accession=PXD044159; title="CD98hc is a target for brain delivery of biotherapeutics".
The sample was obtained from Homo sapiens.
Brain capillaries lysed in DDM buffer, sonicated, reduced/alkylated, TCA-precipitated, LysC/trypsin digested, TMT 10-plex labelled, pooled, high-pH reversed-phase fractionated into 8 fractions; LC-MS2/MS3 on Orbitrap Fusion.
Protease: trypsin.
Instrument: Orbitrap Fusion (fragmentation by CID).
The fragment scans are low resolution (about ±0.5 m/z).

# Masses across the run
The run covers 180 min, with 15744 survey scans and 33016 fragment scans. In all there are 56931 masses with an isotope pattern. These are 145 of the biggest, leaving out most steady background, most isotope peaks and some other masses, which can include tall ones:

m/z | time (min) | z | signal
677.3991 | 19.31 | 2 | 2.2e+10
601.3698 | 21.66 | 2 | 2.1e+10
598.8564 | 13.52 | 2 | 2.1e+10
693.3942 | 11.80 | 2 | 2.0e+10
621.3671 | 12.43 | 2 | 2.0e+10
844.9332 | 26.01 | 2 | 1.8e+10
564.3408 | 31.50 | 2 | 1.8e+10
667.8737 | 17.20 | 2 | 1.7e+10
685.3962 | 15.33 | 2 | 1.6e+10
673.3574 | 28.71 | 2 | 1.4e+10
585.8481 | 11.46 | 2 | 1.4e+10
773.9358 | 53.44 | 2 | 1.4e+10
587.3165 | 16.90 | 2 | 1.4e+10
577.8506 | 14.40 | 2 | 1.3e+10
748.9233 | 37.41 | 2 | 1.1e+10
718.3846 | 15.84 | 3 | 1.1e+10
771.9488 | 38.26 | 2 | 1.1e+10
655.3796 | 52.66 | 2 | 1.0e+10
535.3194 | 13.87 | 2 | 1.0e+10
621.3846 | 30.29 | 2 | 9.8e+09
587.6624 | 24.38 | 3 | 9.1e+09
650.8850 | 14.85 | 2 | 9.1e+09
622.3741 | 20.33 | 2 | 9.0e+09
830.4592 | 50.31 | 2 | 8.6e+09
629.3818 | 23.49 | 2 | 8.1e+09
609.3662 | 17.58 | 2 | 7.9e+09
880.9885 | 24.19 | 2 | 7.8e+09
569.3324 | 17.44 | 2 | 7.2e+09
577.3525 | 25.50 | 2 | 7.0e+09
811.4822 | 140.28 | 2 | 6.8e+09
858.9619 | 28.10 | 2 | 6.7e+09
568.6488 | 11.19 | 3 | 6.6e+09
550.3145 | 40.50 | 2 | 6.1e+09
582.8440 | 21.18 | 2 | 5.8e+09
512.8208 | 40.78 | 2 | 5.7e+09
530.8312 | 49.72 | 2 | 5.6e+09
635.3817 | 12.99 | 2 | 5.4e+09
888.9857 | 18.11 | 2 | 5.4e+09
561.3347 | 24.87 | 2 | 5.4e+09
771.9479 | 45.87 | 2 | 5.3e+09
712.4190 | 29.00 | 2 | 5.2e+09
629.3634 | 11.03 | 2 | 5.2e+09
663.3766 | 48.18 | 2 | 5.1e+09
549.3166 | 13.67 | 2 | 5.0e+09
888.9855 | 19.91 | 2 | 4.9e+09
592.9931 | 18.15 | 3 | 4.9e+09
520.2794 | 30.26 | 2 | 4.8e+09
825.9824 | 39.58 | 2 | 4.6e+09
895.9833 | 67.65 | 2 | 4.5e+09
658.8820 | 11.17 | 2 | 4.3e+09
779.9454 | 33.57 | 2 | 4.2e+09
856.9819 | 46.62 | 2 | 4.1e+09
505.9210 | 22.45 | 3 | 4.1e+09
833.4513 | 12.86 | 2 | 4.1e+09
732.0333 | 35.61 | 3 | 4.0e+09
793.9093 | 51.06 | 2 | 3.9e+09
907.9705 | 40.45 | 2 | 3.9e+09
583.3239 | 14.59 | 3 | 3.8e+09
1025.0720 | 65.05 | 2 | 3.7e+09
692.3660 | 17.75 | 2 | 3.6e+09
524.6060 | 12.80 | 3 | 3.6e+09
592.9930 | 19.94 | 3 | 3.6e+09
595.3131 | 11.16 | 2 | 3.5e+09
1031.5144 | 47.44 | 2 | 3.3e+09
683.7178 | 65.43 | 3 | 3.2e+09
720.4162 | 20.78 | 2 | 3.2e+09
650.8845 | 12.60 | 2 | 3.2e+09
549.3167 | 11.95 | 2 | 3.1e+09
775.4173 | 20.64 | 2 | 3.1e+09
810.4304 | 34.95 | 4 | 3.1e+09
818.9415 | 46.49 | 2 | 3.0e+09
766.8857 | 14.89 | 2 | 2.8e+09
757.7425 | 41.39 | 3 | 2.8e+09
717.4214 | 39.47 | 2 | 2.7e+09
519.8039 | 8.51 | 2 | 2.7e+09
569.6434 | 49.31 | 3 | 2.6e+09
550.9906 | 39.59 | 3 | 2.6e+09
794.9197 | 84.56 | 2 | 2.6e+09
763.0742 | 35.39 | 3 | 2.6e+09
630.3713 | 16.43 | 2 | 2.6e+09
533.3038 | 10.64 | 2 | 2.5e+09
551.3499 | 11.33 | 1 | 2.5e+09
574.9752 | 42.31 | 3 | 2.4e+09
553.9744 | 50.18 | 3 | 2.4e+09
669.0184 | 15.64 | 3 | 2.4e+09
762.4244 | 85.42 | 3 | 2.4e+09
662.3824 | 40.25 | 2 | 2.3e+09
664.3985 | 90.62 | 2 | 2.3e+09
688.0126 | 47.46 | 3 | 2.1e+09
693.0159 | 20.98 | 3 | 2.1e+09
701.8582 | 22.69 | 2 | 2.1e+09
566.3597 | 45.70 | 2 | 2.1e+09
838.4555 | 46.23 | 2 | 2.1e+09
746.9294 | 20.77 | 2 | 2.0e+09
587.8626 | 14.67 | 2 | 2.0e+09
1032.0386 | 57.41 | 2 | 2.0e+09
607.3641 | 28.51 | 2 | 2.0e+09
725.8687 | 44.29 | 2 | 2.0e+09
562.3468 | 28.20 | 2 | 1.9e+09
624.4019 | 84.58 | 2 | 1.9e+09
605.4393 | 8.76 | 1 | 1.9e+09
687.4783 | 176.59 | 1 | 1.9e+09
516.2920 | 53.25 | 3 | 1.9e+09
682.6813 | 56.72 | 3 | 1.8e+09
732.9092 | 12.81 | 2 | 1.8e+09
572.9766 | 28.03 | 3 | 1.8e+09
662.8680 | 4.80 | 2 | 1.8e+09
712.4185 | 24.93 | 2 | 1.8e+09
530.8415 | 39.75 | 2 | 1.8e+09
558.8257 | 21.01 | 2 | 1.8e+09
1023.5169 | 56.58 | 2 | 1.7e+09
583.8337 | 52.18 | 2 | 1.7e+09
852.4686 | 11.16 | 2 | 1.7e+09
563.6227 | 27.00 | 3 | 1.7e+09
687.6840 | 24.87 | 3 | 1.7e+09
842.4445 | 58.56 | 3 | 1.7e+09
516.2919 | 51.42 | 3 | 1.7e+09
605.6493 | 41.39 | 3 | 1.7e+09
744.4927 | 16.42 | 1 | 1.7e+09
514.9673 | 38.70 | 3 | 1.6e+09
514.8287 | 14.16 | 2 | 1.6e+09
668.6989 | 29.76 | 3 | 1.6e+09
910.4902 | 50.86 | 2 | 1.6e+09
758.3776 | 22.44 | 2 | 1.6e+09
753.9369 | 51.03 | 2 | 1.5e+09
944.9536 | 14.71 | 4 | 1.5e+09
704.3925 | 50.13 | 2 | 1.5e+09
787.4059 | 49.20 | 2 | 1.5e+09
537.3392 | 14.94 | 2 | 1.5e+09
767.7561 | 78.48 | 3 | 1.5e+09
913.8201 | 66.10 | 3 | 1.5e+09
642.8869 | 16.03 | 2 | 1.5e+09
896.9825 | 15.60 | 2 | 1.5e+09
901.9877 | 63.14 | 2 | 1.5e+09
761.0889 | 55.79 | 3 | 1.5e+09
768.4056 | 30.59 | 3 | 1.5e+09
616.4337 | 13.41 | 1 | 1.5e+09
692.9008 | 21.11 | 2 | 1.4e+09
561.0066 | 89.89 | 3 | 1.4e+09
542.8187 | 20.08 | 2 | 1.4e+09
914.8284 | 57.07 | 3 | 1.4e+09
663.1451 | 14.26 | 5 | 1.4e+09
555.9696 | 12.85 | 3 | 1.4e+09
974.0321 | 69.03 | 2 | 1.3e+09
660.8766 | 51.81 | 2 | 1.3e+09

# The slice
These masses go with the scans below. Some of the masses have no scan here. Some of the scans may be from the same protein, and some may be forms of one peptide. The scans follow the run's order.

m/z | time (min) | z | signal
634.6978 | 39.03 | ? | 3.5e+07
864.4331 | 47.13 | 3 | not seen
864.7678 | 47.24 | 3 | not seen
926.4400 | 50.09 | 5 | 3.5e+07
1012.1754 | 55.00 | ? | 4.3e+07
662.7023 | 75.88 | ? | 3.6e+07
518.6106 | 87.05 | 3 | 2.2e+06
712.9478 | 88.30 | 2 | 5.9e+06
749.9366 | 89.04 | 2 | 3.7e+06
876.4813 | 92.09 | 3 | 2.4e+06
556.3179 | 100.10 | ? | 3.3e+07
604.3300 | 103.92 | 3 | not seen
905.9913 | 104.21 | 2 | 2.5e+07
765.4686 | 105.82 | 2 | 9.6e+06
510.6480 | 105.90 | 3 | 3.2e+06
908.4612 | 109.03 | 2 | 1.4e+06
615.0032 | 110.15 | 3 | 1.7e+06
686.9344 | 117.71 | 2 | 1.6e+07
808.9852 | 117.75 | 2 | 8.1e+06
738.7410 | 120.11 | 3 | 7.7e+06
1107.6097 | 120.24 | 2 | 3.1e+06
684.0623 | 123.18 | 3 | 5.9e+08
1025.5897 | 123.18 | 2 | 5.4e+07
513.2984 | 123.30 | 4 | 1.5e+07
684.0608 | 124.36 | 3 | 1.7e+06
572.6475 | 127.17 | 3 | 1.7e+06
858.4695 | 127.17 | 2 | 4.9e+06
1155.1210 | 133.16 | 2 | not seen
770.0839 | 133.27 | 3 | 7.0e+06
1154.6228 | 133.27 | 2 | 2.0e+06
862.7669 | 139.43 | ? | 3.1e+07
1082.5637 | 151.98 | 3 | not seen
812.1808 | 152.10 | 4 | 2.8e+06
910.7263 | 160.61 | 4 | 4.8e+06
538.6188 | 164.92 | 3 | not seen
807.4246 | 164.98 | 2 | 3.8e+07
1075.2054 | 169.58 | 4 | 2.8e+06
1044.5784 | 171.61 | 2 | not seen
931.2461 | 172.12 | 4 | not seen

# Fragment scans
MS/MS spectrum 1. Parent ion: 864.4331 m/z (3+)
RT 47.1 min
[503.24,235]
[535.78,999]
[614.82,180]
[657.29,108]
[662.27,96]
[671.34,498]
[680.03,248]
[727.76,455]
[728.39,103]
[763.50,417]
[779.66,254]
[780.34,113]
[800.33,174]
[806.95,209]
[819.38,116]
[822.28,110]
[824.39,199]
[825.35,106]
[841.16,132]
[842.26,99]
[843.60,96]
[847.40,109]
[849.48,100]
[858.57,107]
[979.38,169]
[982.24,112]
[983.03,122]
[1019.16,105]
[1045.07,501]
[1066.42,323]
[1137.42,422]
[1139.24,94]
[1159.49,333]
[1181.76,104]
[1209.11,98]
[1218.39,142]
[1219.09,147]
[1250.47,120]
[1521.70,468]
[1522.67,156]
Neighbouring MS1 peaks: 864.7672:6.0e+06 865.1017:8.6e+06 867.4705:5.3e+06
Labelled peaks: 503.24 (y4); 819.38 (y7 +SND); 979.38 (y8 +C[Carbamidomethyl]); 1066.42 (y9 +S); 1137.42 (y10 +A); 1250.47 (y11 +I); 1521.70 (y14 +GTL); 535.78 (b7^2); 614.82 (b9^2 +GT); 671.34 (b10^2 +L); 727.76 (b11^2 +I); 763.50 (b12^2 +A); 806.95 (b13^2 +S); 1045.07 (b17^2); 1159.49 (b19^2 +QT); 1209.11 (b20^2 +V); 662.27 (b10-H2O^2); 858.57 (p-H2O^3); 1522.67 (y14 13C)
Proposed peptide: [TMT6plex]-MVRPNQDGTLIASC[Carbamidomethyl]SNDQTVR (secure, 99%)

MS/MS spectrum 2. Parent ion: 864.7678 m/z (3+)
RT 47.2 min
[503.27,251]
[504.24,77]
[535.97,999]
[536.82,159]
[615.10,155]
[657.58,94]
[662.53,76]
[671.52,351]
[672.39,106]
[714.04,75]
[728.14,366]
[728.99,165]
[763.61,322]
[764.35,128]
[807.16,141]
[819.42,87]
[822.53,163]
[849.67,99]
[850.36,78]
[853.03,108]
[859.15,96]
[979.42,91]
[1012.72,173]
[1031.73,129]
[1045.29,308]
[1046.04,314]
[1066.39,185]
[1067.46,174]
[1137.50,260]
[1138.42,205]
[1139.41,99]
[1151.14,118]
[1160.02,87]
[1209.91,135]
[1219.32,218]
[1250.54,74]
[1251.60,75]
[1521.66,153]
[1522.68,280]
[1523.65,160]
Labelled peaks: 503.27 (y4); 819.42 (y7 +SND); 979.42 (y8 +C[Carbamidomethyl]); 1066.39 (y9 +S); 1137.50 (y10 +A); 1250.54 (y11 +I); 1521.66 (y14 +GTL); 535.97 (b7^2); 615.10 (b9^2 +GT); 671.52 (b10^2 +L); 728.14 (b11^2 +I); 763.61 (b12^2 +A); 807.16 (b13^2 +S); 1045.29 (b17^2); 1160.02 (b19^2 +QT); 662.53 (b10-H2O^2); 504.24 (y4 13C); 1138.42 (y10 13C)
Proposed peptide: [TMT6plex]-MVRPNQDGTLIASC[Carbamidomethyl]SNDQTVR isolated at M+1 (probable, 85%) / none of these (outside chance, 15%)

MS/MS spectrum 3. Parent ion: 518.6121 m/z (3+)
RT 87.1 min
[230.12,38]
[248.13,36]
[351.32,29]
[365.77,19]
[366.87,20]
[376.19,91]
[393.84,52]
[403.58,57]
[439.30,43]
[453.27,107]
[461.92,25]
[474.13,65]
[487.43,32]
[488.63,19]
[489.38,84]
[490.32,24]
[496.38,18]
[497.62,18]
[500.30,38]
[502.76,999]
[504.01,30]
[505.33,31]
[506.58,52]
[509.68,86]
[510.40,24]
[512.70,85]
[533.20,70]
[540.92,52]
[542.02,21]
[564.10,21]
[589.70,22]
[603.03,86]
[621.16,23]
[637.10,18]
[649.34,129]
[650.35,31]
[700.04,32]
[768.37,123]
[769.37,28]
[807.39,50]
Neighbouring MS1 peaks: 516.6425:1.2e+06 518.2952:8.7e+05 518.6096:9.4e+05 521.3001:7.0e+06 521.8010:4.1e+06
Labelled peaks: 376.19 (y1 +K[TMT6plex]); 489.38 (y2 +L); 649.34 (y3 +C[Carbamidomethyl]); 540.92 (y6^2 +FFH); 474.13 (b2 +[TMT6plex]-ED); 621.16 (b3 +F); 768.37 (b4 +F); 453.27 (b5^2 +H); 533.20 (b6^2 +C[Carbamidomethyl]); 512.70 (p-H2O^3); 490.32 (y2 13C); 650.35 (y3 13C); 769.37 (b4 13C)
Proposed peptide: [TMT6plex]-EDFFHC[Carbamidomethyl]LK[TMT6plex] (secure, 99%)

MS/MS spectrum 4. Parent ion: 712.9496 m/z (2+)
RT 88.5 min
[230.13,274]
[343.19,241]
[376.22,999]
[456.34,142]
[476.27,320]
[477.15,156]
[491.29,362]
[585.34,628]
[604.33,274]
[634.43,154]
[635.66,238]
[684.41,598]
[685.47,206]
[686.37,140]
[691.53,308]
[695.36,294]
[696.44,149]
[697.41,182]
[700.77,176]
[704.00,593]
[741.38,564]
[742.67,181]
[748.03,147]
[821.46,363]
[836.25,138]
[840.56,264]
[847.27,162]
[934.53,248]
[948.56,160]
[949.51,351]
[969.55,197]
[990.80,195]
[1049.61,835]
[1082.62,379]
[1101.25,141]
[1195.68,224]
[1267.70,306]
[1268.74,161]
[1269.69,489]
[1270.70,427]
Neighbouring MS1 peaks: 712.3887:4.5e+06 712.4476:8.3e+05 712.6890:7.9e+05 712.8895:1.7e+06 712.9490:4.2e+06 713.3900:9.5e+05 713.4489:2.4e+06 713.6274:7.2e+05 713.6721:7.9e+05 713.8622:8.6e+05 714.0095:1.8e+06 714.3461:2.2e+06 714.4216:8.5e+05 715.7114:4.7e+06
Labelled peaks: 376.22 (y1 +K[TMT6plex]); 491.29 (y2 +D); 604.33 (y3 +I); 741.38 (y4 +H); 840.56 (y5 +V); 969.55 (y6 +E); 1082.62 (y7 +L); 343.19 (b1 +[TMT6plex]-I); 456.34 (b2 +L); 585.34 (b3 +E); 684.41 (b4 +V); 821.46 (b5 +H); 934.53 (b6 +I); 1049.61 (b7 +D); 704.00 (p-H2O^2); 685.47 (b4 13C)
Proposed peptide: [TMT6plex]-ILEVHIDK[TMT6plex] (secure, 99%)

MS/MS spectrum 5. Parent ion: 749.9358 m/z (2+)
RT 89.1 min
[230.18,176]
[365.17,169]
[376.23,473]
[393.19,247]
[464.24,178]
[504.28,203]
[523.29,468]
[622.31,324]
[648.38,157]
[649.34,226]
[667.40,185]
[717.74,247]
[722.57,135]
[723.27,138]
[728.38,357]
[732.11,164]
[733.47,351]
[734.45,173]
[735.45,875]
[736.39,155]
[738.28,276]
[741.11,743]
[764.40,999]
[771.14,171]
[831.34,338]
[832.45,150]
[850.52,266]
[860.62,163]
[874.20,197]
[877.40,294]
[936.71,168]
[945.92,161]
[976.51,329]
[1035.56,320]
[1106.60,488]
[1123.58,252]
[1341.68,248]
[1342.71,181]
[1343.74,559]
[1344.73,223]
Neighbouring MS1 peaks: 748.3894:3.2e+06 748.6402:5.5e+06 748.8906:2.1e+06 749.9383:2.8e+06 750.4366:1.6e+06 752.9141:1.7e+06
Labelled peaks: 376.23 (y1 +K[TMT6plex]); 523.29 (y2 +F); 622.31 (y3 +V); 735.45 (y4 +I); 850.52 (y5 +D); 1035.56 (y7 +GQ); 1106.60 (y8 +A); 393.19 (b1 +[TMT6plex]-Y); 464.24 (b2 +A); 649.34 (b4 +GQ); 764.40 (b5 +D); 877.40 (b6 +I); 976.51 (b7 +V); 1123.58 (b8 +F); 365.17 (a1); 741.11 (p-H2O^2); 736.39 (y4 13C)
Proposed peptide: [TMT6plex]-YAGQDIVFK[TMT6plex] (secure, 99%)

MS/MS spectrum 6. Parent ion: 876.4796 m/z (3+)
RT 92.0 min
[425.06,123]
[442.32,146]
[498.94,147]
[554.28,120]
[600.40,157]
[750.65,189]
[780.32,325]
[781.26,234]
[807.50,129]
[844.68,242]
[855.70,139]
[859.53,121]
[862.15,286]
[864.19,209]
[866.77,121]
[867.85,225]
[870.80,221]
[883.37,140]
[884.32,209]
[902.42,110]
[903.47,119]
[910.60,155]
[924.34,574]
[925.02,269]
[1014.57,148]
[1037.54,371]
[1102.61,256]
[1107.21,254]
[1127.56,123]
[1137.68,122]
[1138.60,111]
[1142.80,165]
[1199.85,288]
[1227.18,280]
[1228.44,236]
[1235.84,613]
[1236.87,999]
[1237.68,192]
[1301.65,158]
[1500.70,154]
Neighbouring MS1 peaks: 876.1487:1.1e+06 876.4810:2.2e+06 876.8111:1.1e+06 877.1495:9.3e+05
Labelled peaks: 425.06 (y3 +YSR); 554.28 (y4 +E); 780.32 (y6 +PE); 1137.68 (y7 +K[TMT6plex]); 1500.70 (y10 +AQ[Deamidated]Y); 807.50 (y11^2 +I); 864.19 (y12^2 +I); 1107.21 (y17^2); 1142.80 (y18^2 +A); 600.40 (b4); 1127.56 (b9); 924.34 (b13^2); 1037.54 (b15^2 +PE); 1227.18 (b18^2 +EYS); 883.37 (b7-H2O); 1014.57 (b8 or y15^2); 870.80 (p-H2O^3); 1138.60 (y7 13C)
Proposed peptide: [TMT6plex]-NAGQTVTIIAQ[Deamidated]YK[TMT6plex]PEEYSR (uncertain, 45%) / none of these (uncertain, 55%)

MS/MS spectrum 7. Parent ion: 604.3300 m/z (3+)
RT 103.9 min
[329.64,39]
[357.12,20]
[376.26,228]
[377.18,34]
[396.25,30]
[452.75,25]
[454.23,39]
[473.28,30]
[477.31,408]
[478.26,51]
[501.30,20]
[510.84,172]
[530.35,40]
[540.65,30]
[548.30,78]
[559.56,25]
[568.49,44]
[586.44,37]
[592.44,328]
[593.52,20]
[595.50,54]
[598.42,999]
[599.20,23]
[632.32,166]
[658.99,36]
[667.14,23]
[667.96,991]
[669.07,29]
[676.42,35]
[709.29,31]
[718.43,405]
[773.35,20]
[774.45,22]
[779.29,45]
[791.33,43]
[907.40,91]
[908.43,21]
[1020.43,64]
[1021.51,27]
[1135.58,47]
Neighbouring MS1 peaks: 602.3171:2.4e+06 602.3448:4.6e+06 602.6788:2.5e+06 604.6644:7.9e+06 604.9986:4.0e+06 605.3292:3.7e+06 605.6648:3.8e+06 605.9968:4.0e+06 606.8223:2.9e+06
Labelled peaks: 376.26 (y1 +K[TMT6plex]); 477.31 (y2 +T); 548.30 (y3 +A); 676.42 (y4 +Q); 791.33 (y5 +D); 396.25 (y5^2); 452.75 (y6^2 +I); 501.30 (b3 +[TMT6plex]-DGV); 632.32 (b4 +M); 779.29 (b5 +F); 907.40 (b6 +Q); 454.23 (b6^2); 1020.43 (b7 +I); 510.84 (b7^2); 1135.58 (b8 +D); 568.49 (b8^2); 667.96 (b10^2 +QA); 718.43 (b11^2 +T); 530.35 (y3-H2O); 773.35 (y5-H2O); 774.45 (y5-NH3); 709.29 (b11-H2O^2); 473.28 (a3); 598.42 (p-H2O^3); 377.18 (y1 13C); 478.26 (y2 13C); 908.43 (b6 13C); 1021.51 (b7 13C)
Proposed peptide: [TMT6plex]-DGVMFQIDQATK[TMT6plex] (secure, 99%)

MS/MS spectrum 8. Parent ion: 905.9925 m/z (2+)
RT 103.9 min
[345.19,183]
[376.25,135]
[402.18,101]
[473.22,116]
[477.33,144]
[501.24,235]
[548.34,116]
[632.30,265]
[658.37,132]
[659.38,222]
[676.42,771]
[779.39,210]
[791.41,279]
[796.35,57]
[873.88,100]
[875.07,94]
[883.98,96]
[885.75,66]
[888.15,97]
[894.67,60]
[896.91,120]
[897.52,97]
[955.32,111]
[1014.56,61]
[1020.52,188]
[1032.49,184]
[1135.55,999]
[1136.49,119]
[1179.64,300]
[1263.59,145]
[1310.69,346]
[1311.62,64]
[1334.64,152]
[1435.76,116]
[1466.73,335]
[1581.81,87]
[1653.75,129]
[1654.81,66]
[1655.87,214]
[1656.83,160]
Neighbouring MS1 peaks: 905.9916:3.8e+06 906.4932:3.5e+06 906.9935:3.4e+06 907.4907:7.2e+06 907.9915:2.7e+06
The same neutral mass as scan 7, at another charge and at about the same time. Shared peaks include that scan's b5, b7, b8, y1, y2, y3, y4 and y5.
Labelled peaks: 376.25 (y1 +K[TMT6plex]); 477.33 (y2 +T); 548.34 (y3 +A); 676.42 (y4 +Q); 791.41 (y5 +D); 1032.49 (y7 +QI); 1179.64 (y8 +F); 1310.69 (y9 +M); 1466.73 (y11 +GV); 345.19 (b1 +[TMT6plex]-D); 402.18 (b2 +G); 501.24 (b3 +V); 632.30 (b4 +M); 779.39 (b5 +F); 1020.52 (b7 +QI); 1135.55 (b8 +D); 1263.59 (b9 +Q); 1334.64 (b10 +A); 1435.76 (b11 +T); 658.37 (y4-H2O); 659.38 (y4-NH3); 1014.56 (y7-H2O); 473.22 (a3); 896.91 (p-H2O^2); 1136.49 (b8 13C); 1311.62 (y9 13C)
Proposed peptide: [TMT6plex]-DGVMFQIDQATK[TMT6plex] (secure, 99%)

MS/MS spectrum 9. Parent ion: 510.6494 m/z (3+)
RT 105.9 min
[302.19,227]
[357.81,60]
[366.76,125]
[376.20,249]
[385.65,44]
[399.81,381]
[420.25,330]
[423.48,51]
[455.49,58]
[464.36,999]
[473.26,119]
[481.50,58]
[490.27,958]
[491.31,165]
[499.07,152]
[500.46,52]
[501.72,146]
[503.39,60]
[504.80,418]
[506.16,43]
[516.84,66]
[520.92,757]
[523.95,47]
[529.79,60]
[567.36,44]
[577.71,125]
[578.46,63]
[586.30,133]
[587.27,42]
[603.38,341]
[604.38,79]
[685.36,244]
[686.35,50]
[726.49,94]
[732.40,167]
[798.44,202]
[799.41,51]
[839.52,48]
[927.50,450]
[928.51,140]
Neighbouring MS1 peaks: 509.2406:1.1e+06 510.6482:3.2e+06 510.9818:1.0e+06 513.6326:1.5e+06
Labelled peaks: 376.20 (y1 +K[TMT6plex]); 490.27 (y2 +N); 603.38 (y3 +L); 302.19 (y3^2); 732.40 (y4 +E); 366.76 (y4^2); 423.48 (y5^2 +I); 685.36 (b4); 798.44 (b5 +I); 399.81 (b5^2); 927.50 (b6 +E); 464.36 (b6^2); 520.92 (b7^2 +L); 577.71 (b8^2 +N); 473.26 (y2-NH3); 586.30 (y3-NH3); 357.81 (y4-H2O^2); 504.80 (p-H2O^3); 491.31 (y2 13C); 587.27 (y3-NH3 13C); 604.38 (y3 13C); 686.35 (b4 13C); 799.41 (b5 13C); 928.51 (b6 13C)
Proposed peptide: [TMT6plex]-VLENIELNK[TMT6plex] (probable, 85%) / [TMT6plex]-LENVLEINK[TMT6plex] (outside chance, 5%)
More than one peptide fits the precursor and some of the fragments.

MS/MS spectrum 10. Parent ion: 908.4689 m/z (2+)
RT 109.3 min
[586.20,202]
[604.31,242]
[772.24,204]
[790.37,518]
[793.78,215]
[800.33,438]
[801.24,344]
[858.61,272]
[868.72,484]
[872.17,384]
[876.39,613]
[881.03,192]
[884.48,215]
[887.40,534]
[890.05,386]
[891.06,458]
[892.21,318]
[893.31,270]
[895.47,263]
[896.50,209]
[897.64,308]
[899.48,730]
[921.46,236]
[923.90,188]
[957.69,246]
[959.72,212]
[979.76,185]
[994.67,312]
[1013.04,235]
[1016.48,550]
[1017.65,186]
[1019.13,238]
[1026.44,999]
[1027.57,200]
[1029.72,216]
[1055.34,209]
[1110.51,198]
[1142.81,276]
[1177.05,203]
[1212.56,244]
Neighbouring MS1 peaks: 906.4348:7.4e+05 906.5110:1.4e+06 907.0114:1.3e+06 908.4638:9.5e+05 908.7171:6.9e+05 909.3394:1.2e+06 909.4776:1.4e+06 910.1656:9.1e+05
Labelled peaks: 800.33 (y7); 1026.44 (y9 +PE); 1212.56 (y10 +W); 604.31 (b3 +[TMT6plex]-SWT); 790.37 (b4 +W); 887.40 (b5 +P); 1016.48 (b6 +E); 586.20 (b3-H2O); 899.48 (p-H2O^2); 1017.65 (b6 13C); 1027.57 (y9 13C)
Proposed peptide: [TMT6plex]-SWTWPEGPEQTLR (probable, 90%)

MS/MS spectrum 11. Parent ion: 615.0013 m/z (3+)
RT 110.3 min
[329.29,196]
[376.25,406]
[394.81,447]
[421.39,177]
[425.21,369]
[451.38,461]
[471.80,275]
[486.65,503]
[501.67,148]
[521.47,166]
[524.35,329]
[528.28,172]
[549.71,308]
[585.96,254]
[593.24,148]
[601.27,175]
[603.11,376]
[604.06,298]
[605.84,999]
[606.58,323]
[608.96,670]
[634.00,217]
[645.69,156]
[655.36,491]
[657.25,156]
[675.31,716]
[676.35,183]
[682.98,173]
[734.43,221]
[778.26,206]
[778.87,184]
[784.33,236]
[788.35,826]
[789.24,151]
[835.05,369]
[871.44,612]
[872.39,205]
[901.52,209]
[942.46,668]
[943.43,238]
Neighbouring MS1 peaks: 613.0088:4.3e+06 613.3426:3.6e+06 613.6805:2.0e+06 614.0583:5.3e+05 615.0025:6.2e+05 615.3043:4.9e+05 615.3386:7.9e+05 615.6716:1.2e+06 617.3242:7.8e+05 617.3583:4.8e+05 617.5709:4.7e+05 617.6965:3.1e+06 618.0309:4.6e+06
Labelled peaks: 425.21 (y3 +HLR); 524.35 (y4 +V); 655.36 (y5 +M); 784.33 (y6 +E); 871.44 (y7 +S); 942.46 (y8 +A); 471.80 (y8^2); 528.28 (y9^2 +L); 675.31 (b4); 788.35 (b5 +L); 901.52 (b6 +L); 486.65 (b7^2 +A); 778.26 (b12^2); 835.05 (b13^2 +L); 657.25 (b4-H2O); 521.47 (b8-H2O^2); 585.96 (b9-H2O^2); 608.96 (p-H2O^3); 676.35 (b4 13C); 789.24 (b5 13C); 872.39 (y7 13C); 943.43 (y8 13C)
Proposed peptide: [TMT6plex]-DTTQLLASEMVHLR (secure, 99%)

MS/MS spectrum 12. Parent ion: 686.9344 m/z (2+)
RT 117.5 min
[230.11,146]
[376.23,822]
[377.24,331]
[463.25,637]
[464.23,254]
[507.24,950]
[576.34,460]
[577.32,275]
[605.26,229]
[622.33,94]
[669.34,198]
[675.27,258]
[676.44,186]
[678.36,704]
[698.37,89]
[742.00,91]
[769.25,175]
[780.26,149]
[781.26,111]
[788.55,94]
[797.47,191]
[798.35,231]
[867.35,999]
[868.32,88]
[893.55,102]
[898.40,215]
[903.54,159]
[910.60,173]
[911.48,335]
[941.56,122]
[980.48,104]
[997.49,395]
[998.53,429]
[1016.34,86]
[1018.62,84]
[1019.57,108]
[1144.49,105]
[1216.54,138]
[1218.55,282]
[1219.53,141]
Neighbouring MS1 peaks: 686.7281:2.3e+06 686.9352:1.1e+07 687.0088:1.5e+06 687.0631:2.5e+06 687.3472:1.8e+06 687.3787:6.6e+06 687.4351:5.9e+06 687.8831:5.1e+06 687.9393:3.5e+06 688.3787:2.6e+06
Labelled peaks: 376.23 (y1 +K[TMT6plex]); 463.25 (y2 +S); 576.34 (y3 +I); 788.55 (y5 +LV); 1018.62 (y7 +TE); 698.37 (b6); 797.47 (b7 +V); 910.60 (b8 +I); 997.49 (b9 +S); 893.55 (b8-NH3); 980.48 (b9-NH3); 678.36 (p-H2O^2); 464.23 (y2 13C)
Proposed peptide: QLITELVISK[TMT6plex] (secure, 99%)

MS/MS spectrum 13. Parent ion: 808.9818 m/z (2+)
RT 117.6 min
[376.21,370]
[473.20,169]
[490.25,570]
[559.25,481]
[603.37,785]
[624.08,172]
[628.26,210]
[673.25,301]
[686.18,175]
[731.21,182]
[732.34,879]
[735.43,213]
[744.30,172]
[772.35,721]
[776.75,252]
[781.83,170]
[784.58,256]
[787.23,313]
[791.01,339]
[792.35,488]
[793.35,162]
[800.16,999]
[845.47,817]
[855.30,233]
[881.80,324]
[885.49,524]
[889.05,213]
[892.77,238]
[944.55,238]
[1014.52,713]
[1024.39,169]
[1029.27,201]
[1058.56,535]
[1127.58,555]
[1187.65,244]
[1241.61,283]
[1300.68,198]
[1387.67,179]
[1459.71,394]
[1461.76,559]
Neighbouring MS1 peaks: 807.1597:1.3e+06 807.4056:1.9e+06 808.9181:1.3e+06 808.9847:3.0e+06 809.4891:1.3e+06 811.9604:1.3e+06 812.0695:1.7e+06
Labelled peaks: 376.21 (y1 +K[TMT6plex]); 490.25 (y2 +N); 603.37 (y3 +I); 732.34 (y4 +E); 845.47 (y5 +L); 944.55 (y6 +V); 1058.56 (y7 +N); 1187.65 (y8 +E); 1300.68 (y9 +L); 559.25 (b3 +[TMT6plex]-SLE); 673.25 (b4 +N); 772.35 (b5 +V); 885.49 (b6 +L); 1014.52 (b7 +E); 1127.58 (b8 +I); 1241.61 (b9 +N); 473.20 (y2-NH3 or y6^2); 800.16 (p-H2O^2)
Proposed peptide: [TMT6plex]-SLENVLEINK[TMT6plex] (secure, 99%)

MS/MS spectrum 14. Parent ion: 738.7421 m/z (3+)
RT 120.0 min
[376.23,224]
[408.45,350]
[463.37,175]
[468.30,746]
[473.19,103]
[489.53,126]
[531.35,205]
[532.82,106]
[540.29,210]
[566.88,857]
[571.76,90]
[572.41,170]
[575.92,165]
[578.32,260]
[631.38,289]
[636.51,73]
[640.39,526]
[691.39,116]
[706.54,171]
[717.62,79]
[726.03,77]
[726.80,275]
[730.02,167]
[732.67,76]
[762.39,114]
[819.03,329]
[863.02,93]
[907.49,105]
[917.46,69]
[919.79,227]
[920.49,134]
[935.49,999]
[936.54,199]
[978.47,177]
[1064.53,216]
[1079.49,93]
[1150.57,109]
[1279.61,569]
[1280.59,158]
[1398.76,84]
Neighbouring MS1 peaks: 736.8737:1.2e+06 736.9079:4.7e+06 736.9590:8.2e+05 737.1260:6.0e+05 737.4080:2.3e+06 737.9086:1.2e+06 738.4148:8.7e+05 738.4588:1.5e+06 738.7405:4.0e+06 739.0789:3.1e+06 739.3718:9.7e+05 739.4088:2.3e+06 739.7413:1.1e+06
Labelled peaks: 376.23 (y1 +K[TMT6plex]); 463.37 (y2 +S); 578.32 (y3 +D); 691.39 (y4 +I); 935.49 (y6 +PF); 468.30 (y6^2); 1064.53 (y7 +E); 532.82 (y7^2); 907.49 (b6); 978.47 (b7 +A); 1079.49 (b8 +T); 540.29 (b8^2); 1150.57 (b9 +A); 575.92 (b9^2); 1279.61 (b10 +E); 640.39 (b10^2); 762.39 (b12^2 +PF); 819.03 (b13^2 +I); 919.79 (b15^2 +DS); 917.46 (y6-H2O); 726.80 (y11-H2O^2); 531.35 (b8-H2O^2); 566.88 (b9-H2O^2); 631.38 (b10-H2O^2); 732.67 (p-H2O^3); 936.54 (y6 13C); 1280.59 (b10 13C)
Proposed peptide: [TMT6plex]-ALTQTYATAEPFIDSK[TMT6plex] (secure, 99%)

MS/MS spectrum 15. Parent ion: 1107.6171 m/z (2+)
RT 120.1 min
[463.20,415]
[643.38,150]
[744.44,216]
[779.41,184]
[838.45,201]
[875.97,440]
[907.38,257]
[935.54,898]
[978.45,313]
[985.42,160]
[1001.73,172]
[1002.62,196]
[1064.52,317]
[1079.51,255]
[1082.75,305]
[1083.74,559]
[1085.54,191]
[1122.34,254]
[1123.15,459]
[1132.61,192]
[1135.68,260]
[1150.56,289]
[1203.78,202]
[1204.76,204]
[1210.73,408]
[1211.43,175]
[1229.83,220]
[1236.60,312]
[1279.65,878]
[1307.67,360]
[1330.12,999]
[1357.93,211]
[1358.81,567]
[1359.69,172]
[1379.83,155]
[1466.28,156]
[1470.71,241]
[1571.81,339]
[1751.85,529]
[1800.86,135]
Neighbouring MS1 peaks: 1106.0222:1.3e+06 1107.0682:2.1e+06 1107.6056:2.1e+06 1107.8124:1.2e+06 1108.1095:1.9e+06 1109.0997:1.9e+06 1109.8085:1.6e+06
The same neutral mass as scan 14, at another charge and at about the same time. Recurring here: that scan's b6, b7, b8, b9, b10, y2, y6 and y7.
Labelled peaks: 463.20 (y2 +SK[TMT6plex]); 838.45 (y5 +FID); 935.54 (y6 +P); 1064.52 (y7 +E); 1135.68 (y8 +A); 1236.60 (y9 +T); 1307.67 (y10 +A); 1470.71 (y11 +Y); 1571.81 (y12 +T); 1800.86 (y14 +TQ); 643.38 (b4); 744.44 (b5 +T); 907.38 (b6 +Y); 978.45 (b7 +A); 1079.51 (b8 +T); 1150.56 (b9 +A); 1279.65 (b10 +E); 1751.85 (b14); 1132.61 (b9-H2O)
Proposed peptide: [TMT6plex]-ALTQTYATAEPFIDSK[TMT6plex] (probable, 90%)

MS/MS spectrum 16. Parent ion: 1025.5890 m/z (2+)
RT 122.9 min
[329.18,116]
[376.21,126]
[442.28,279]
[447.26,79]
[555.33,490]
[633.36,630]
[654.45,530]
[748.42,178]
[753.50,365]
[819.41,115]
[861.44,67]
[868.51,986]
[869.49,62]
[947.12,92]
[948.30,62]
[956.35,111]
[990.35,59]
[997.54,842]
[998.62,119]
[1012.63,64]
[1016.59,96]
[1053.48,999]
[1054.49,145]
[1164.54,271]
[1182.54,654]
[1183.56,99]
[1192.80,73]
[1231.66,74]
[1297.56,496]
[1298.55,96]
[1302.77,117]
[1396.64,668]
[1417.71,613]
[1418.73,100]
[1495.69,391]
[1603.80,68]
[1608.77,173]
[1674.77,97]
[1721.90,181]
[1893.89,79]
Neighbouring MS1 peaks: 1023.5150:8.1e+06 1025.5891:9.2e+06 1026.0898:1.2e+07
Labelled peaks: 376.21 (y1 +K[TMT6plex]); 447.26 (y2 +A); 633.36 (y3 +W); 748.42 (y4 +D); 819.41 (y5 +A); 956.35 (y6 +H); 1053.48 (y7 +P); 1182.54 (y8 +E); 1297.56 (y9 +D); 1396.64 (y10 +V); 1495.69 (y11 +V); 1608.77 (y12 +L); 1721.90 (y13 +L); 861.44 (y13^2); 329.18 (b1 +[TMT6plex]-V); 442.28 (b2 +L); 555.33 (b3 +L); 654.45 (b4 +V); 753.50 (b5 +V); 868.51 (b6 +D); 997.54 (b7 +E); 1231.66 (b9 +PH); 1302.77 (b10 +A); 1417.71 (b11 +D); 1603.80 (b12 +W); 1674.77 (b13 +A); 1164.54 (y8-H2O); 1016.59 (p-H2O^2); 869.49 (b6 13C); 998.62 (b7 13C); 1054.49 (y7 13C); 1183.56 (y8 13C); 1298.55 (y9 13C); 1418.73 (b11 13C)
Proposed peptide: [TMT6plex]-VLLVVDEPHADWAK[TMT6plex] (secure, 99%)

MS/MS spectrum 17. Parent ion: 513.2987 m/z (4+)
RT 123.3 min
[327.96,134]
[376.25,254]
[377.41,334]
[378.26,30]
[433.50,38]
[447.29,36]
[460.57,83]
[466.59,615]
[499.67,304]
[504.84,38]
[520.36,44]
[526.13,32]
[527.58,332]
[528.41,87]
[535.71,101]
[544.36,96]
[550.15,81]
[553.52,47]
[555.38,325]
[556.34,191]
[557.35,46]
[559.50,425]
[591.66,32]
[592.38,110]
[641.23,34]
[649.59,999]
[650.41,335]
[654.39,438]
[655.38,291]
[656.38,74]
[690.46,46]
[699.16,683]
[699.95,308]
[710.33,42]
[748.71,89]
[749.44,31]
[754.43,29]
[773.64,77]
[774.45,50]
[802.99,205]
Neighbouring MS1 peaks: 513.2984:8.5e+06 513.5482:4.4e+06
The same neutral mass as scan 16, at another charge and at about the same time. Recurring here: scan 16's b3, b4, y1 and y2.
Labelled peaks: 376.25 (y1 +K[TMT6plex]); 447.29 (y2 +A); 649.59 (y9^2); 699.16 (y10^2 +V); 466.59 (y10^3); 748.71 (y11^2 +V); 555.38 (b3 +[TMT6plex]-VLL); 654.39 (b4 +V); 327.96 (b4^2); 499.67 (b7^2 or y11^3); 527.58 (y7^2 or a3)
Proposed peptide: [TMT6plex]-VLLVVDEPHADWAK[TMT6plex] (secure, 99%)

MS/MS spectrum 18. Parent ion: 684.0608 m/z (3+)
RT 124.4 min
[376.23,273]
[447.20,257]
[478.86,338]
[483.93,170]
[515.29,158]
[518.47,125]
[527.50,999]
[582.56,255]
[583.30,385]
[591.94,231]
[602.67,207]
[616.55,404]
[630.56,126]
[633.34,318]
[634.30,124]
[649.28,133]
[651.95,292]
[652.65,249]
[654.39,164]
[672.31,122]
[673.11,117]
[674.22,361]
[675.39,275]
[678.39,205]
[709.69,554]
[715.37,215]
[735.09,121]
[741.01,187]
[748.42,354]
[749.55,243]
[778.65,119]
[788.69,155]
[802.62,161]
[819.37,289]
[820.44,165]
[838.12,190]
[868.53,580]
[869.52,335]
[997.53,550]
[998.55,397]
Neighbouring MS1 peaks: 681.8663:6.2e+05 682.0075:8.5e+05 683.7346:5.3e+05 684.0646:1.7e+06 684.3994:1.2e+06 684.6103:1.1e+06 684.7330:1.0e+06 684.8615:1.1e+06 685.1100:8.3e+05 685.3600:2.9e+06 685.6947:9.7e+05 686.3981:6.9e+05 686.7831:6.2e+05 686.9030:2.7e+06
The same neutral mass as scan 16, at another charge. The peaks in common include that scan's b4, b6, b7, y1, y2, y3, y4 and y5.
Labelled peaks: 376.23 (y1 +K[TMT6plex]); 447.20 (y2 +A); 633.34 (y3 +W); 748.42 (y4 +D); 819.37 (y5 +A); 478.86 (y6^2 +H); 527.50 (y7^2 +P); 591.94 (y8^2 +E); 649.28 (y9^2 +D); 654.39 (b4); 868.53 (b6 +VD); 997.53 (b7 +E); 616.55 (b9^2 +PH); 651.95 (b10^2 +A); 709.69 (b11^2 +D); 802.62 (b12^2 +W); 838.12 (b13^2 +A); 634.30 (y3 13C); 820.44 (y5 13C); 869.52 (b6 13C); 998.55 (b7 13C)
Proposed peptide: [TMT6plex]-VLLVVDEPHADWAK[TMT6plex] (secure, 99%)

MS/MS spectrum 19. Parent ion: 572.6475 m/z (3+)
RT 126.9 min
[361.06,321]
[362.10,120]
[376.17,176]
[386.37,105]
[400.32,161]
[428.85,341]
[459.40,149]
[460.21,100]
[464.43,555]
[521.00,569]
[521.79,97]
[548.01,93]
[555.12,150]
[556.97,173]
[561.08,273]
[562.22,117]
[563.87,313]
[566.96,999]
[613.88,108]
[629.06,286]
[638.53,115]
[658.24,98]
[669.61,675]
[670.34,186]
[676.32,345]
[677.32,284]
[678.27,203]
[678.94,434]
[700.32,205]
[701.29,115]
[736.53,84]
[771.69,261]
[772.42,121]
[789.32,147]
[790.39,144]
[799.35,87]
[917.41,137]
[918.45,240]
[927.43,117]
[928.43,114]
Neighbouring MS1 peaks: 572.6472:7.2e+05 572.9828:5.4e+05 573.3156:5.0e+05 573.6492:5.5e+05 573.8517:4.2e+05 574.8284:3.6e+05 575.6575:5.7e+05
Labelled peaks: 361.06 (y2 +WR); 460.21 (y3 +V); 676.32 (y5 +DT); 789.32 (y6 +L); 917.41 (y8 +GA); 459.40 (y8^2); 700.32 (b5); 799.35 (b6 +V); 428.85 (b7^2 +G); 927.43 (b8 +A); 464.43 (b8^2); 521.00 (b9^2 +L); 629.06 (b11^2 +DT); 658.24 (y5-H2O); 701.29 (b5 13C)
Proposed peptide: [TMT6plex]-GQLGDVGALDTVWR (secure, 99%)

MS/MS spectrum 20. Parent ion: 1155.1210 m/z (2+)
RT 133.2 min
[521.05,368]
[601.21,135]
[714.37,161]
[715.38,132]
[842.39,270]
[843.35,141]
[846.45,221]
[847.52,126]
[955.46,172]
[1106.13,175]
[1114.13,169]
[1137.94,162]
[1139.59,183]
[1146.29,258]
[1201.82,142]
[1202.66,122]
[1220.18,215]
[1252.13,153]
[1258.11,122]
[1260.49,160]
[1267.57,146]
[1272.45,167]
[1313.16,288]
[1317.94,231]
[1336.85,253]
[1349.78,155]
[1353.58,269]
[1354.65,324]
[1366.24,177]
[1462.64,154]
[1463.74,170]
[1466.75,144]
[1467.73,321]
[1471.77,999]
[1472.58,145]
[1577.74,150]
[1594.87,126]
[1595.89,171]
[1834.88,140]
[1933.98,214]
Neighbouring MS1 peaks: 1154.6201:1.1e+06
Labelled peaks: 1267.57 (y8); 1354.65 (y9 +S); 1467.73 (y10 +L); 1595.89 (y11 +Q); 601.21 (b3 +[TMT6plex]-ENQ); 714.37 (b4 +L); 842.39 (b5 +Q); 955.46 (b6 +L); 1349.78 (b9 +SC[Carbamidomethyl]F); 1462.64 (b10 +I); 1577.74 (b11 +N[Deamidated]); 1834.88 (b13 +QE); 1933.98 (b14 or y14-NH3); 1146.29 (p-H2O^2); 843.35 (b5 13C); 1463.74 (b10 13C)
Proposed peptide: [TMT6plex]-ENQLQLSC[Carbamidomethyl]FIN[Deamidated]QEVK[TMT6plex] (probable, 85%) / [TMT6plex]-ENQLQLSC[Carbamidomethyl]FINQ[Deamidated]EVK[TMT6plex] (outside chance, 10%)
The site of the modification is ambiguous.

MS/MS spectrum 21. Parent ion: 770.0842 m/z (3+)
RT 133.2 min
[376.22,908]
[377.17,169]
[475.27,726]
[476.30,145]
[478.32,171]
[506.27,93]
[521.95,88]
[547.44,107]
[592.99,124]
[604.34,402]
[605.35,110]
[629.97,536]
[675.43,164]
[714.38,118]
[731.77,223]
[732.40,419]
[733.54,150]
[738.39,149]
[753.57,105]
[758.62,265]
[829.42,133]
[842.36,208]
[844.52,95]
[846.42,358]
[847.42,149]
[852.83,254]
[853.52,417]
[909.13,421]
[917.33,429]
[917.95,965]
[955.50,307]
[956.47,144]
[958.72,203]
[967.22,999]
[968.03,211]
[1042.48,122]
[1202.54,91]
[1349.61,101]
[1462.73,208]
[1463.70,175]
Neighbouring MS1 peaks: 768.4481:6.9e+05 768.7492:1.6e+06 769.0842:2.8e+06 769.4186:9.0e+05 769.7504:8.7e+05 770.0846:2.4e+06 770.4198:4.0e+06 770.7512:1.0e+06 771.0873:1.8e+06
Relative to scan 20, the neutral mass is about 1.00 Da lighter. Recurring here: scan 20's b4, b5, b6, b9 and b10.
Labelled peaks: 376.22 (y1 +K[TMT6plex]); 475.27 (y2 +V); 604.34 (y3 +E); 732.40 (y4 +Q); 846.42 (y5 +N); 714.38 (b4); 842.36 (b5 +Q); 955.50 (b6 +L); 478.32 (b6^2); 1042.48 (b7 +S); 521.95 (b7^2); 1202.54 (b8 +C[Carbamidomethyl]); 1349.61 (b9 +F); 675.43 (b9^2); 1462.73 (b10 +I); 731.77 (b10^2); 852.83 (b12^2 +NQ); 917.95 (b13^2 +E); 967.22 (b14^2 +V); 829.42 (y5-NH3); 592.99 (b8-H2O^2); 377.17 (y1 13C); 476.30 (y2 13C); 605.35 (y3 13C); 733.54 (y4 13C); 847.42 (y5 13C); 956.47 (b6 13C); 1463.70 (b10 13C)
Proposed peptide: [TMT6plex]-ENQLQLSC[Carbamidomethyl]FINQEVK[TMT6plex] (secure, 99%)

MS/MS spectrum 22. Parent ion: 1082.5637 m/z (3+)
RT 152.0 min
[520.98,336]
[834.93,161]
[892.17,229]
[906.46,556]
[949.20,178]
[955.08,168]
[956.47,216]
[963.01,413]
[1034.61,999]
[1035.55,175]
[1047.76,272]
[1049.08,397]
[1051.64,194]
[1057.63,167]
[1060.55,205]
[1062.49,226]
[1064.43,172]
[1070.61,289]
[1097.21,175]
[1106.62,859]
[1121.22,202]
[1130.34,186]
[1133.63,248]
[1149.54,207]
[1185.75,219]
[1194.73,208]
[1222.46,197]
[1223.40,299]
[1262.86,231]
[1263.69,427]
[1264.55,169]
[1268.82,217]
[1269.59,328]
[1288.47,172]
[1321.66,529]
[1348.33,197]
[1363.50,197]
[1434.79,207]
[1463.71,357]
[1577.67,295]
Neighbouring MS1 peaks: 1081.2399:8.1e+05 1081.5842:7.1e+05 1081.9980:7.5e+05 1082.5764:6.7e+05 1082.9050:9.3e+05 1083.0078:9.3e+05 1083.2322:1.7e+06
Labelled peaks: 1034.61 (y7); 1321.66 (y10 +GDD); 1434.79 (y11 +I); 834.93 (y13^2 +PH); 892.17 (y14^2 +N); 1062.49 (b9); 1133.63 (b10 +A); 1463.71 (b14); 1577.67 (b15 +N); 906.46 (b17^2 +PH); 963.01 (b18^2 +I); 1049.08 (b20^2 +GD); 1106.62 (b21^2 +D); 949.20 (y26^3 or y15^2); 1149.54 (y8 or y20^2); 1035.55 (y7 13C)
Proposed peptide: [TMT6plex]-GNSGLGFSIAGGTDNPHIGDDPSIFITK[TMT6plex] (probable, 90%)

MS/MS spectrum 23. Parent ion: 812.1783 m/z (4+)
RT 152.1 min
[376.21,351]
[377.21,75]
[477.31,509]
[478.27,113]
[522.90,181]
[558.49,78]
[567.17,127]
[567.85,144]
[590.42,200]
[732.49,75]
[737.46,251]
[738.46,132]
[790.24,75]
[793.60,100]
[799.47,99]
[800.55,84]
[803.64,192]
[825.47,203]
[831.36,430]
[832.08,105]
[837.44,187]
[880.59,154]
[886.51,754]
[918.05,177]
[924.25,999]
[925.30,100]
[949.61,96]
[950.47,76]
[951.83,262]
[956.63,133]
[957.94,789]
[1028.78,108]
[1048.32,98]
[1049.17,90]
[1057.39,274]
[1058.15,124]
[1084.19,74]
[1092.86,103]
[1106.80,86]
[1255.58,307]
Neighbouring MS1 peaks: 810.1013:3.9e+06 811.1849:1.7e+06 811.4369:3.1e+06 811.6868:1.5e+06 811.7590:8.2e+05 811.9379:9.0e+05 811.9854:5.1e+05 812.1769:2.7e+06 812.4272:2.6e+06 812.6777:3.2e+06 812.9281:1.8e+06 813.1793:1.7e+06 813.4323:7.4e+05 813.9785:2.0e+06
Labelled peaks: 376.21 (y1 +K[TMT6plex]); 477.31 (y2 +T); 590.42 (y3 +I); 737.46 (y4 +F); 1028.78 (y17^2); 1057.39 (y18^2 +G); 1092.86 (y19^2 +A); 732.49 (b14^2); 1106.80 (b21^2); 1255.58 (b24^2 +PSI); 949.61 (y15^2 or b8); 377.21 (y1 13C); 478.27 (y2 13C); 738.46 (y4 13C)
Proposed peptide: [TMT6plex]-GNSGLGFSIAGGTDNPHIGDDPSIFITK[TMT6plex] (probable, 90%)

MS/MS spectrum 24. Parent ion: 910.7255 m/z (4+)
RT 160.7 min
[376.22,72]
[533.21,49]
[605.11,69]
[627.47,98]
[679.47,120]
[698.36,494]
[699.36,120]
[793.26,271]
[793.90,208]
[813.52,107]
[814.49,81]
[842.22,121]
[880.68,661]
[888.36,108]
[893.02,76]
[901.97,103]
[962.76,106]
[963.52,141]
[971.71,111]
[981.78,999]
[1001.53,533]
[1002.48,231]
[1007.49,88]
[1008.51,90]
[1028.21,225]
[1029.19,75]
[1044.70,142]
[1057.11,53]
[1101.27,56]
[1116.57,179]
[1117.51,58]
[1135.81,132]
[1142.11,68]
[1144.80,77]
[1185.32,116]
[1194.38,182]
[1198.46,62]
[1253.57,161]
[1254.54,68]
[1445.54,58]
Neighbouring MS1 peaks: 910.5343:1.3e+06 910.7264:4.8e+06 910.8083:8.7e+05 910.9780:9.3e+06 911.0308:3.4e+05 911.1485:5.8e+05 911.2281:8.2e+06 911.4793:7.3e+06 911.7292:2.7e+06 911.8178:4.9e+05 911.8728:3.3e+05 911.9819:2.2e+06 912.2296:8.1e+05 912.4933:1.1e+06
Labelled peaks: 1001.53 (y10); 1116.57 (y11 +D); 1253.57 (y12 +H); 627.47 (y12^2); 1028.21 (y19^2); 1142.11 (y21^2 +LD); 981.78 (y27^3); 698.36 (b5); 679.47 (b11^2); 793.26 (b13^2 +LD); 962.76 (b16^2 +PEL); 1044.70 (b17^2 +Y); 1101.27 (b18^2 +L); 1144.80 (b19^2 +S); 1194.38 (b20^2 +V); 880.68 (b22^3 +HD); 376.22 (y3-NH3); 1135.81 (b19-H2O^2); 1185.32 (b20-H2O^2); 842.22 (b14^2 or b21^3); 699.36 (b5 13C); 1002.48 (y10 13C); 1117.51 (y11 13C); 1254.54 (y12 13C)
Proposed peptide: [TMT6plex]-QGPGEPPPRPDLDPELYLSVHDPAGALQAAFR (probable, 90%)

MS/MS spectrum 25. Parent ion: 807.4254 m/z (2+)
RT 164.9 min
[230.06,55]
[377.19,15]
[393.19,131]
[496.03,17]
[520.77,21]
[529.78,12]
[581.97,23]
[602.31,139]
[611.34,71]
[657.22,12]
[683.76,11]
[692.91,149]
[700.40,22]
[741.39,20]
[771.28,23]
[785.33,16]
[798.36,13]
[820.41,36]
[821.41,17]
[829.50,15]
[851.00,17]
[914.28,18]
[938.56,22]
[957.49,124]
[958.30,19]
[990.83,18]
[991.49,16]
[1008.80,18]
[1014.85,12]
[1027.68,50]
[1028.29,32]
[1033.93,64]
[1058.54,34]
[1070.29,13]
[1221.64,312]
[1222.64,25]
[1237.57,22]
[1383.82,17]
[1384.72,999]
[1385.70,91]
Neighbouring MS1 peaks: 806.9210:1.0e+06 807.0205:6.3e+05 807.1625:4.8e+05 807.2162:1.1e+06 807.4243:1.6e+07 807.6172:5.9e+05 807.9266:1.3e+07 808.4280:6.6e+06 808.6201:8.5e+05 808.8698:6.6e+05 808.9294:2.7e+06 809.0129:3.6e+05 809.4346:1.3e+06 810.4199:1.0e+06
Labelled peaks: 230.06 (y2 +PN); 393.19 (y3 +Y); 1237.57 (y10); 377.19 (b1 +[TMT6plex]-F); 700.40 (b4 +PLI); 829.50 (b5 +E); 957.49 (b6 +Q); 1058.54 (b7 +T); 1221.64 (b8 +Y); 1384.72 (b9 +Y); 958.30 (b6 13C); 1222.64 (b8 13C); 1385.70 (b9 13C)
Proposed peptide: [TMT6plex]-FPLIEQTYYPN (secure, 99%)

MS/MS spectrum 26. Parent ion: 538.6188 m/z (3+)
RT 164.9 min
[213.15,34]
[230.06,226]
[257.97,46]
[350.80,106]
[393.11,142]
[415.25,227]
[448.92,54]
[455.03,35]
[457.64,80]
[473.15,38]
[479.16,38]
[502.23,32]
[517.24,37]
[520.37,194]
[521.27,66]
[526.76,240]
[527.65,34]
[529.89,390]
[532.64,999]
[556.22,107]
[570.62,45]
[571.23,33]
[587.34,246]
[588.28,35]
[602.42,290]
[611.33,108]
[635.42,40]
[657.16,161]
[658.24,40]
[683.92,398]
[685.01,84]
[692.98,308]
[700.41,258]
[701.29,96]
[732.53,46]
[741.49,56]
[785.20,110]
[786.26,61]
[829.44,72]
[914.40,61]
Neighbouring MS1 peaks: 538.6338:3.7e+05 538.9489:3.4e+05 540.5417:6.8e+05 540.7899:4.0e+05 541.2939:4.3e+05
Same neutral mass as scan 25, in a different charge state and at about the same time. Shared peaks include that scan's b4, b5, y2 and y3.
Labelled peaks: 230.06 (y2 +PN); 393.11 (y3 +Y); 556.22 (y4 +Y); 657.16 (y5 +T); 785.20 (y6 +Q); 914.40 (y7 +E); 587.34 (b3 +[TMT6plex]-FPL); 700.41 (b4 +I); 350.80 (b4^2); 829.44 (b5 +E); 415.25 (b5^2); 479.16 (b6^2 +Q); 529.89 (b7^2 +T); 611.33 (b8^2 +Y); 692.98 (b9^2 +Y); 741.49 (b10^2 +P); 602.42 (b8-H2O^2); 683.92 (b9-H2O^2); 732.53 (b10-H2O^2); 532.64 (p-H2O^3); 588.28 (b3 13C); 658.24 (y5 13C); 701.29 (b4 13C); 786.26 (y6 13C)
Proposed peptide: [TMT6plex]-FPLIEQTYYPN (secure, 99%)

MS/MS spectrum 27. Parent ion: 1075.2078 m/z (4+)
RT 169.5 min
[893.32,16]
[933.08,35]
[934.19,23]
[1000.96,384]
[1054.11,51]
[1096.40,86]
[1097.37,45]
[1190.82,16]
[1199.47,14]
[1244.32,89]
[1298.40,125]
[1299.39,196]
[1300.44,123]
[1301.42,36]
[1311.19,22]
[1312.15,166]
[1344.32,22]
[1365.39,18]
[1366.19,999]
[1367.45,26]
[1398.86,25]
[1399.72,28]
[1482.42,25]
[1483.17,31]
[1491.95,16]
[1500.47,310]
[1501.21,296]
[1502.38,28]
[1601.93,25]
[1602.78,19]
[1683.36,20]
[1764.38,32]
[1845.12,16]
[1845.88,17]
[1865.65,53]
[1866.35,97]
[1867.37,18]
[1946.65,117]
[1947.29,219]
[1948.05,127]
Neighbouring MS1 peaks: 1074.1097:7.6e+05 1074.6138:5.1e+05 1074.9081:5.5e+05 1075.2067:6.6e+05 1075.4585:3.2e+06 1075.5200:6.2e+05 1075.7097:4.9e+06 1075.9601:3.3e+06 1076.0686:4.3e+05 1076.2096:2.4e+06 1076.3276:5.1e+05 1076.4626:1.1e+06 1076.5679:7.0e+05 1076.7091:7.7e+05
Labelled peaks: none made
Proposed peptide: no peptide assigned

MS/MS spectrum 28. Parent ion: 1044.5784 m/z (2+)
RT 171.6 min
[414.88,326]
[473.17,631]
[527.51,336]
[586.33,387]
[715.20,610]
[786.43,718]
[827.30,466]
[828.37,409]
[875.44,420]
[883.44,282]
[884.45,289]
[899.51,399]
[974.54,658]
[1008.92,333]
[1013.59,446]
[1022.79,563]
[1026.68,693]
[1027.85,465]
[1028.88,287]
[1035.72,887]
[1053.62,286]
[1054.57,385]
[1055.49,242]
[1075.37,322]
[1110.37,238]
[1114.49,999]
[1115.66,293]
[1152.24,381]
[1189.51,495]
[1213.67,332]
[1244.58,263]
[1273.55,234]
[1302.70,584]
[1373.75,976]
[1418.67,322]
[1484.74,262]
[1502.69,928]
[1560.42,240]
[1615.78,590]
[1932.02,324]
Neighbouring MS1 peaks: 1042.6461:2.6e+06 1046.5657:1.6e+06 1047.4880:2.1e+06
Labelled peaks: 786.43 (y7); 899.51 (y8 +I); 1013.59 (y9 +N); 1114.49 (y10 +T); 1213.67 (y11 +V); 1373.75 (y12 +C[Carbamidomethyl]); 1615.78 (y14 +LE); 473.17 (b2 +[TMT6plex]-NE); 715.20 (b4 +LE); 875.44 (b5 +C[Carbamidomethyl]); 974.54 (b6 +V); 1075.37 (b7 +T); 1189.51 (b8 +N); 1302.70 (b9 +I); 586.33 (y5 or b3); 1484.74 (b11-H2O or y13-H2O); 1502.69 (y13 or b11); 1035.72 (p-H2O^2); 1115.66 (y10 13C)
Proposed peptide: [TMT6plex]-NELEC[Carbamidomethyl]VTNISLANIIR (probable, 90%)

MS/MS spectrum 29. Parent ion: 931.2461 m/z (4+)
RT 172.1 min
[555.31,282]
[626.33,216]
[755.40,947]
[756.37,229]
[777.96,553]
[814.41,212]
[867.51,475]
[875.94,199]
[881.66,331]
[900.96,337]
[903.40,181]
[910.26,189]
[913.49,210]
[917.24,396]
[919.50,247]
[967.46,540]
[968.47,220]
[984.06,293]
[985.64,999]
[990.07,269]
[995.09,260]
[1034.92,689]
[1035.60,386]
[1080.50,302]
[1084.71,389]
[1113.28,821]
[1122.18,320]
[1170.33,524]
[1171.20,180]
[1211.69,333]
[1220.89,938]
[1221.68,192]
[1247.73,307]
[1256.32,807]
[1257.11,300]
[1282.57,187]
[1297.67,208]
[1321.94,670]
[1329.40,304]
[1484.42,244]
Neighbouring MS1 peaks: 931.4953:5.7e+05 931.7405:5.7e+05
Labelled peaks: 968.47 (y8); 867.51 (y15^2); 917.24 (y16^2 +V); 985.64 (y17^2 +H); 1034.92 (y18^2 +V); 1084.71 (y19^2 +V); 1113.28 (y20^2 +G); 1170.33 (y21^2 +N); 1220.89 (y22^2 +T); 814.41 (y22^3); 1256.32 (y23^2 +A); 1321.94 (y24^2 +M); 881.66 (y24^3); 919.50 (y25^3 +I); 1484.42 (y27^2 +PD); 990.07 (y27^3); 1122.18 (y31^3); 555.31 (b3 +[TMT6plex]-EPV); 626.33 (b4 +A); 755.40 (b5 +E); 967.46 (b7 +PD); 1080.50 (b8 +I); 1211.69 (b9 +M); 1282.57 (b10 +A); 995.09 (b17^2); 1329.40 (b23^2); 756.37 (b5 13C)
Proposed peptide: [TMT6plex]-EPVAEPDIMATNGVVHVITNVLQPPAN[Deamidated]RPQER (uncertain, 45%) / [TMT6plex]-EPVAEPDIMATNGVVHVITNVLQPPANRPQ[Deamidated]ER (uncertain, 40%) / none of these (outside chance, 15%)
The site of the modification is ambiguous.

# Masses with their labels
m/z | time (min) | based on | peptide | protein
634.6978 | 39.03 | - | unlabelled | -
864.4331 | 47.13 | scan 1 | [TMT6plex]-MVRPNQDGTLIASC[Carbamidomethyl]SNDQTVR | PAFAH1B1
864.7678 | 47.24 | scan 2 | [TMT6plex]-MVRPNQDGTLIASC[Carbamidomethyl]SNDQTVR isolated at M+1 | PAFAH1B1
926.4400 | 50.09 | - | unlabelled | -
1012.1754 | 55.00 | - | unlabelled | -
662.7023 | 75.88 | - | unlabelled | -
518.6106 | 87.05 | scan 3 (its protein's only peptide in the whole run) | [TMT6plex]-EDFFHC[Carbamidomethyl]LK[TMT6plex] | RCHY1 (rests on one peptide)
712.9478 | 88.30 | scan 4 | [TMT6plex]-ILEVHIDK[TMT6plex] | DNAJA1
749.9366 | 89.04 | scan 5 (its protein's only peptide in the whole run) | [TMT6plex]-YAGQDIVFK[TMT6plex] | KIF13B (rests on one peptide)
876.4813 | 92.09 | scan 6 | [TMT6plex]-NAGQTVTIIAQ[Deamidated]YK[TMT6plex]PEEYSR (only a guess) | DLG4, if the peptide is right
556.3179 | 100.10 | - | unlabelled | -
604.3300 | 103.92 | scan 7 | [TMT6plex]-DGVMFQIDQATK[TMT6plex] | EPDR1
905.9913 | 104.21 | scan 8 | [TMT6plex]-DGVMFQIDQATK[TMT6plex] | EPDR1
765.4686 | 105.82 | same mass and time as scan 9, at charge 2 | [TMT6plex]-VLENIELNK[TMT6plex] | EIF3L
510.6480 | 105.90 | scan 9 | [TMT6plex]-VLENIELNK[TMT6plex] | EIF3L
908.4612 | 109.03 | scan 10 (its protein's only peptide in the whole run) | [TMT6plex]-SWTWPEGPEQTLR | ICAM5 (rests on one peptide)
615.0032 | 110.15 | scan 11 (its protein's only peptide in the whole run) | [TMT6plex]-DTTQLLASEMVHLR | CAMSAP2 (rests on one peptide)
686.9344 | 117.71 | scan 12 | QLITELVISK[TMT6plex] | SYN2
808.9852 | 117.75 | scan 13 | [TMT6plex]-SLENVLEINK[TMT6plex] | DLG4
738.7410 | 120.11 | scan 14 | [TMT6plex]-ALTQTYATAEPFIDSK[TMT6plex] | SYN2
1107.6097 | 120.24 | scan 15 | [TMT6plex]-ALTQTYATAEPFIDSK[TMT6plex] | SYN2
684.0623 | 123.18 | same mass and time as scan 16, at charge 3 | [TMT6plex]-VLLVVDEPHADWAK[TMT6plex] | SYN2
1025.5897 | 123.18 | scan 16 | [TMT6plex]-VLLVVDEPHADWAK[TMT6plex] | SYN2
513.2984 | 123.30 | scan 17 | [TMT6plex]-VLLVVDEPHADWAK[TMT6plex] | SYN2
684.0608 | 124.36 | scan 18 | [TMT6plex]-VLLVVDEPHADWAK[TMT6plex] | SYN2
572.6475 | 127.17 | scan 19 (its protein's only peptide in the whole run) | [TMT6plex]-GQLGDVGALDTVWR | PTPN23 (rests on one peptide)
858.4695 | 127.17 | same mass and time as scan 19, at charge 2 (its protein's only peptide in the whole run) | [TMT6plex]-GQLGDVGALDTVWR | PTPN23 (rests on one peptide)
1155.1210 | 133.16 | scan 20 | [TMT6plex]-ENQLQLSC[Carbamidomethyl]FIN[Deamidated]QEVK[TMT6plex] (site uncertain) | USP14
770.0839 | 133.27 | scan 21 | [TMT6plex]-ENQLQLSC[Carbamidomethyl]FINQEVK[TMT6plex] | USP14
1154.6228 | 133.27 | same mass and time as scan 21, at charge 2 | [TMT6plex]-ENQLQLSC[Carbamidomethyl]FINQEVK[TMT6plex] | USP14
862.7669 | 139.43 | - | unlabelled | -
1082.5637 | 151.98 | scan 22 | [TMT6plex]-GNSGLGFSIAGGTDNPHIGDDPSIFITK[TMT6plex] | DLG4
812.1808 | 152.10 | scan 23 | [TMT6plex]-GNSGLGFSIAGGTDNPHIGDDPSIFITK[TMT6plex] | DLG4
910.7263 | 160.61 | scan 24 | [TMT6plex]-QGPGEPPPRPDLDPELYLSVHDPAGALQAAFR | TAPBP
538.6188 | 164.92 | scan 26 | [TMT6plex]-FPLIEQTYYPN | SYN2
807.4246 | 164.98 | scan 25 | [TMT6plex]-FPLIEQTYYPN | SYN2
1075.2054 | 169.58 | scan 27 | unlabelled | -
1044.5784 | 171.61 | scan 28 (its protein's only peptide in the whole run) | [TMT6plex]-NELEC[Carbamidomethyl]VTNISLANIIR | WASF1 (rests on one peptide)
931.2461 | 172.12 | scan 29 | [TMT6plex]-EPVAEPDIMATNGVVHVITNVLQPPAN[Deamidated]RPQER (site uncertain) | TGFBI

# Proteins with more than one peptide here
- Scans 12, 14, 15, 16, 17, 18, 25 and 26: 4 peptides of Synapsin-2 (SYN2, Q92777). These scans cover residues 115-128, 244-254, 296-311 and 404-413 of its 582 residues.
- Scans 13, 22 and 23: 2 peptides of Disks large homolog 4 (DLG4, P78352). These scans cover residues 71-98 and 654-663 of its 724 residues. Scan 6 may belong here too.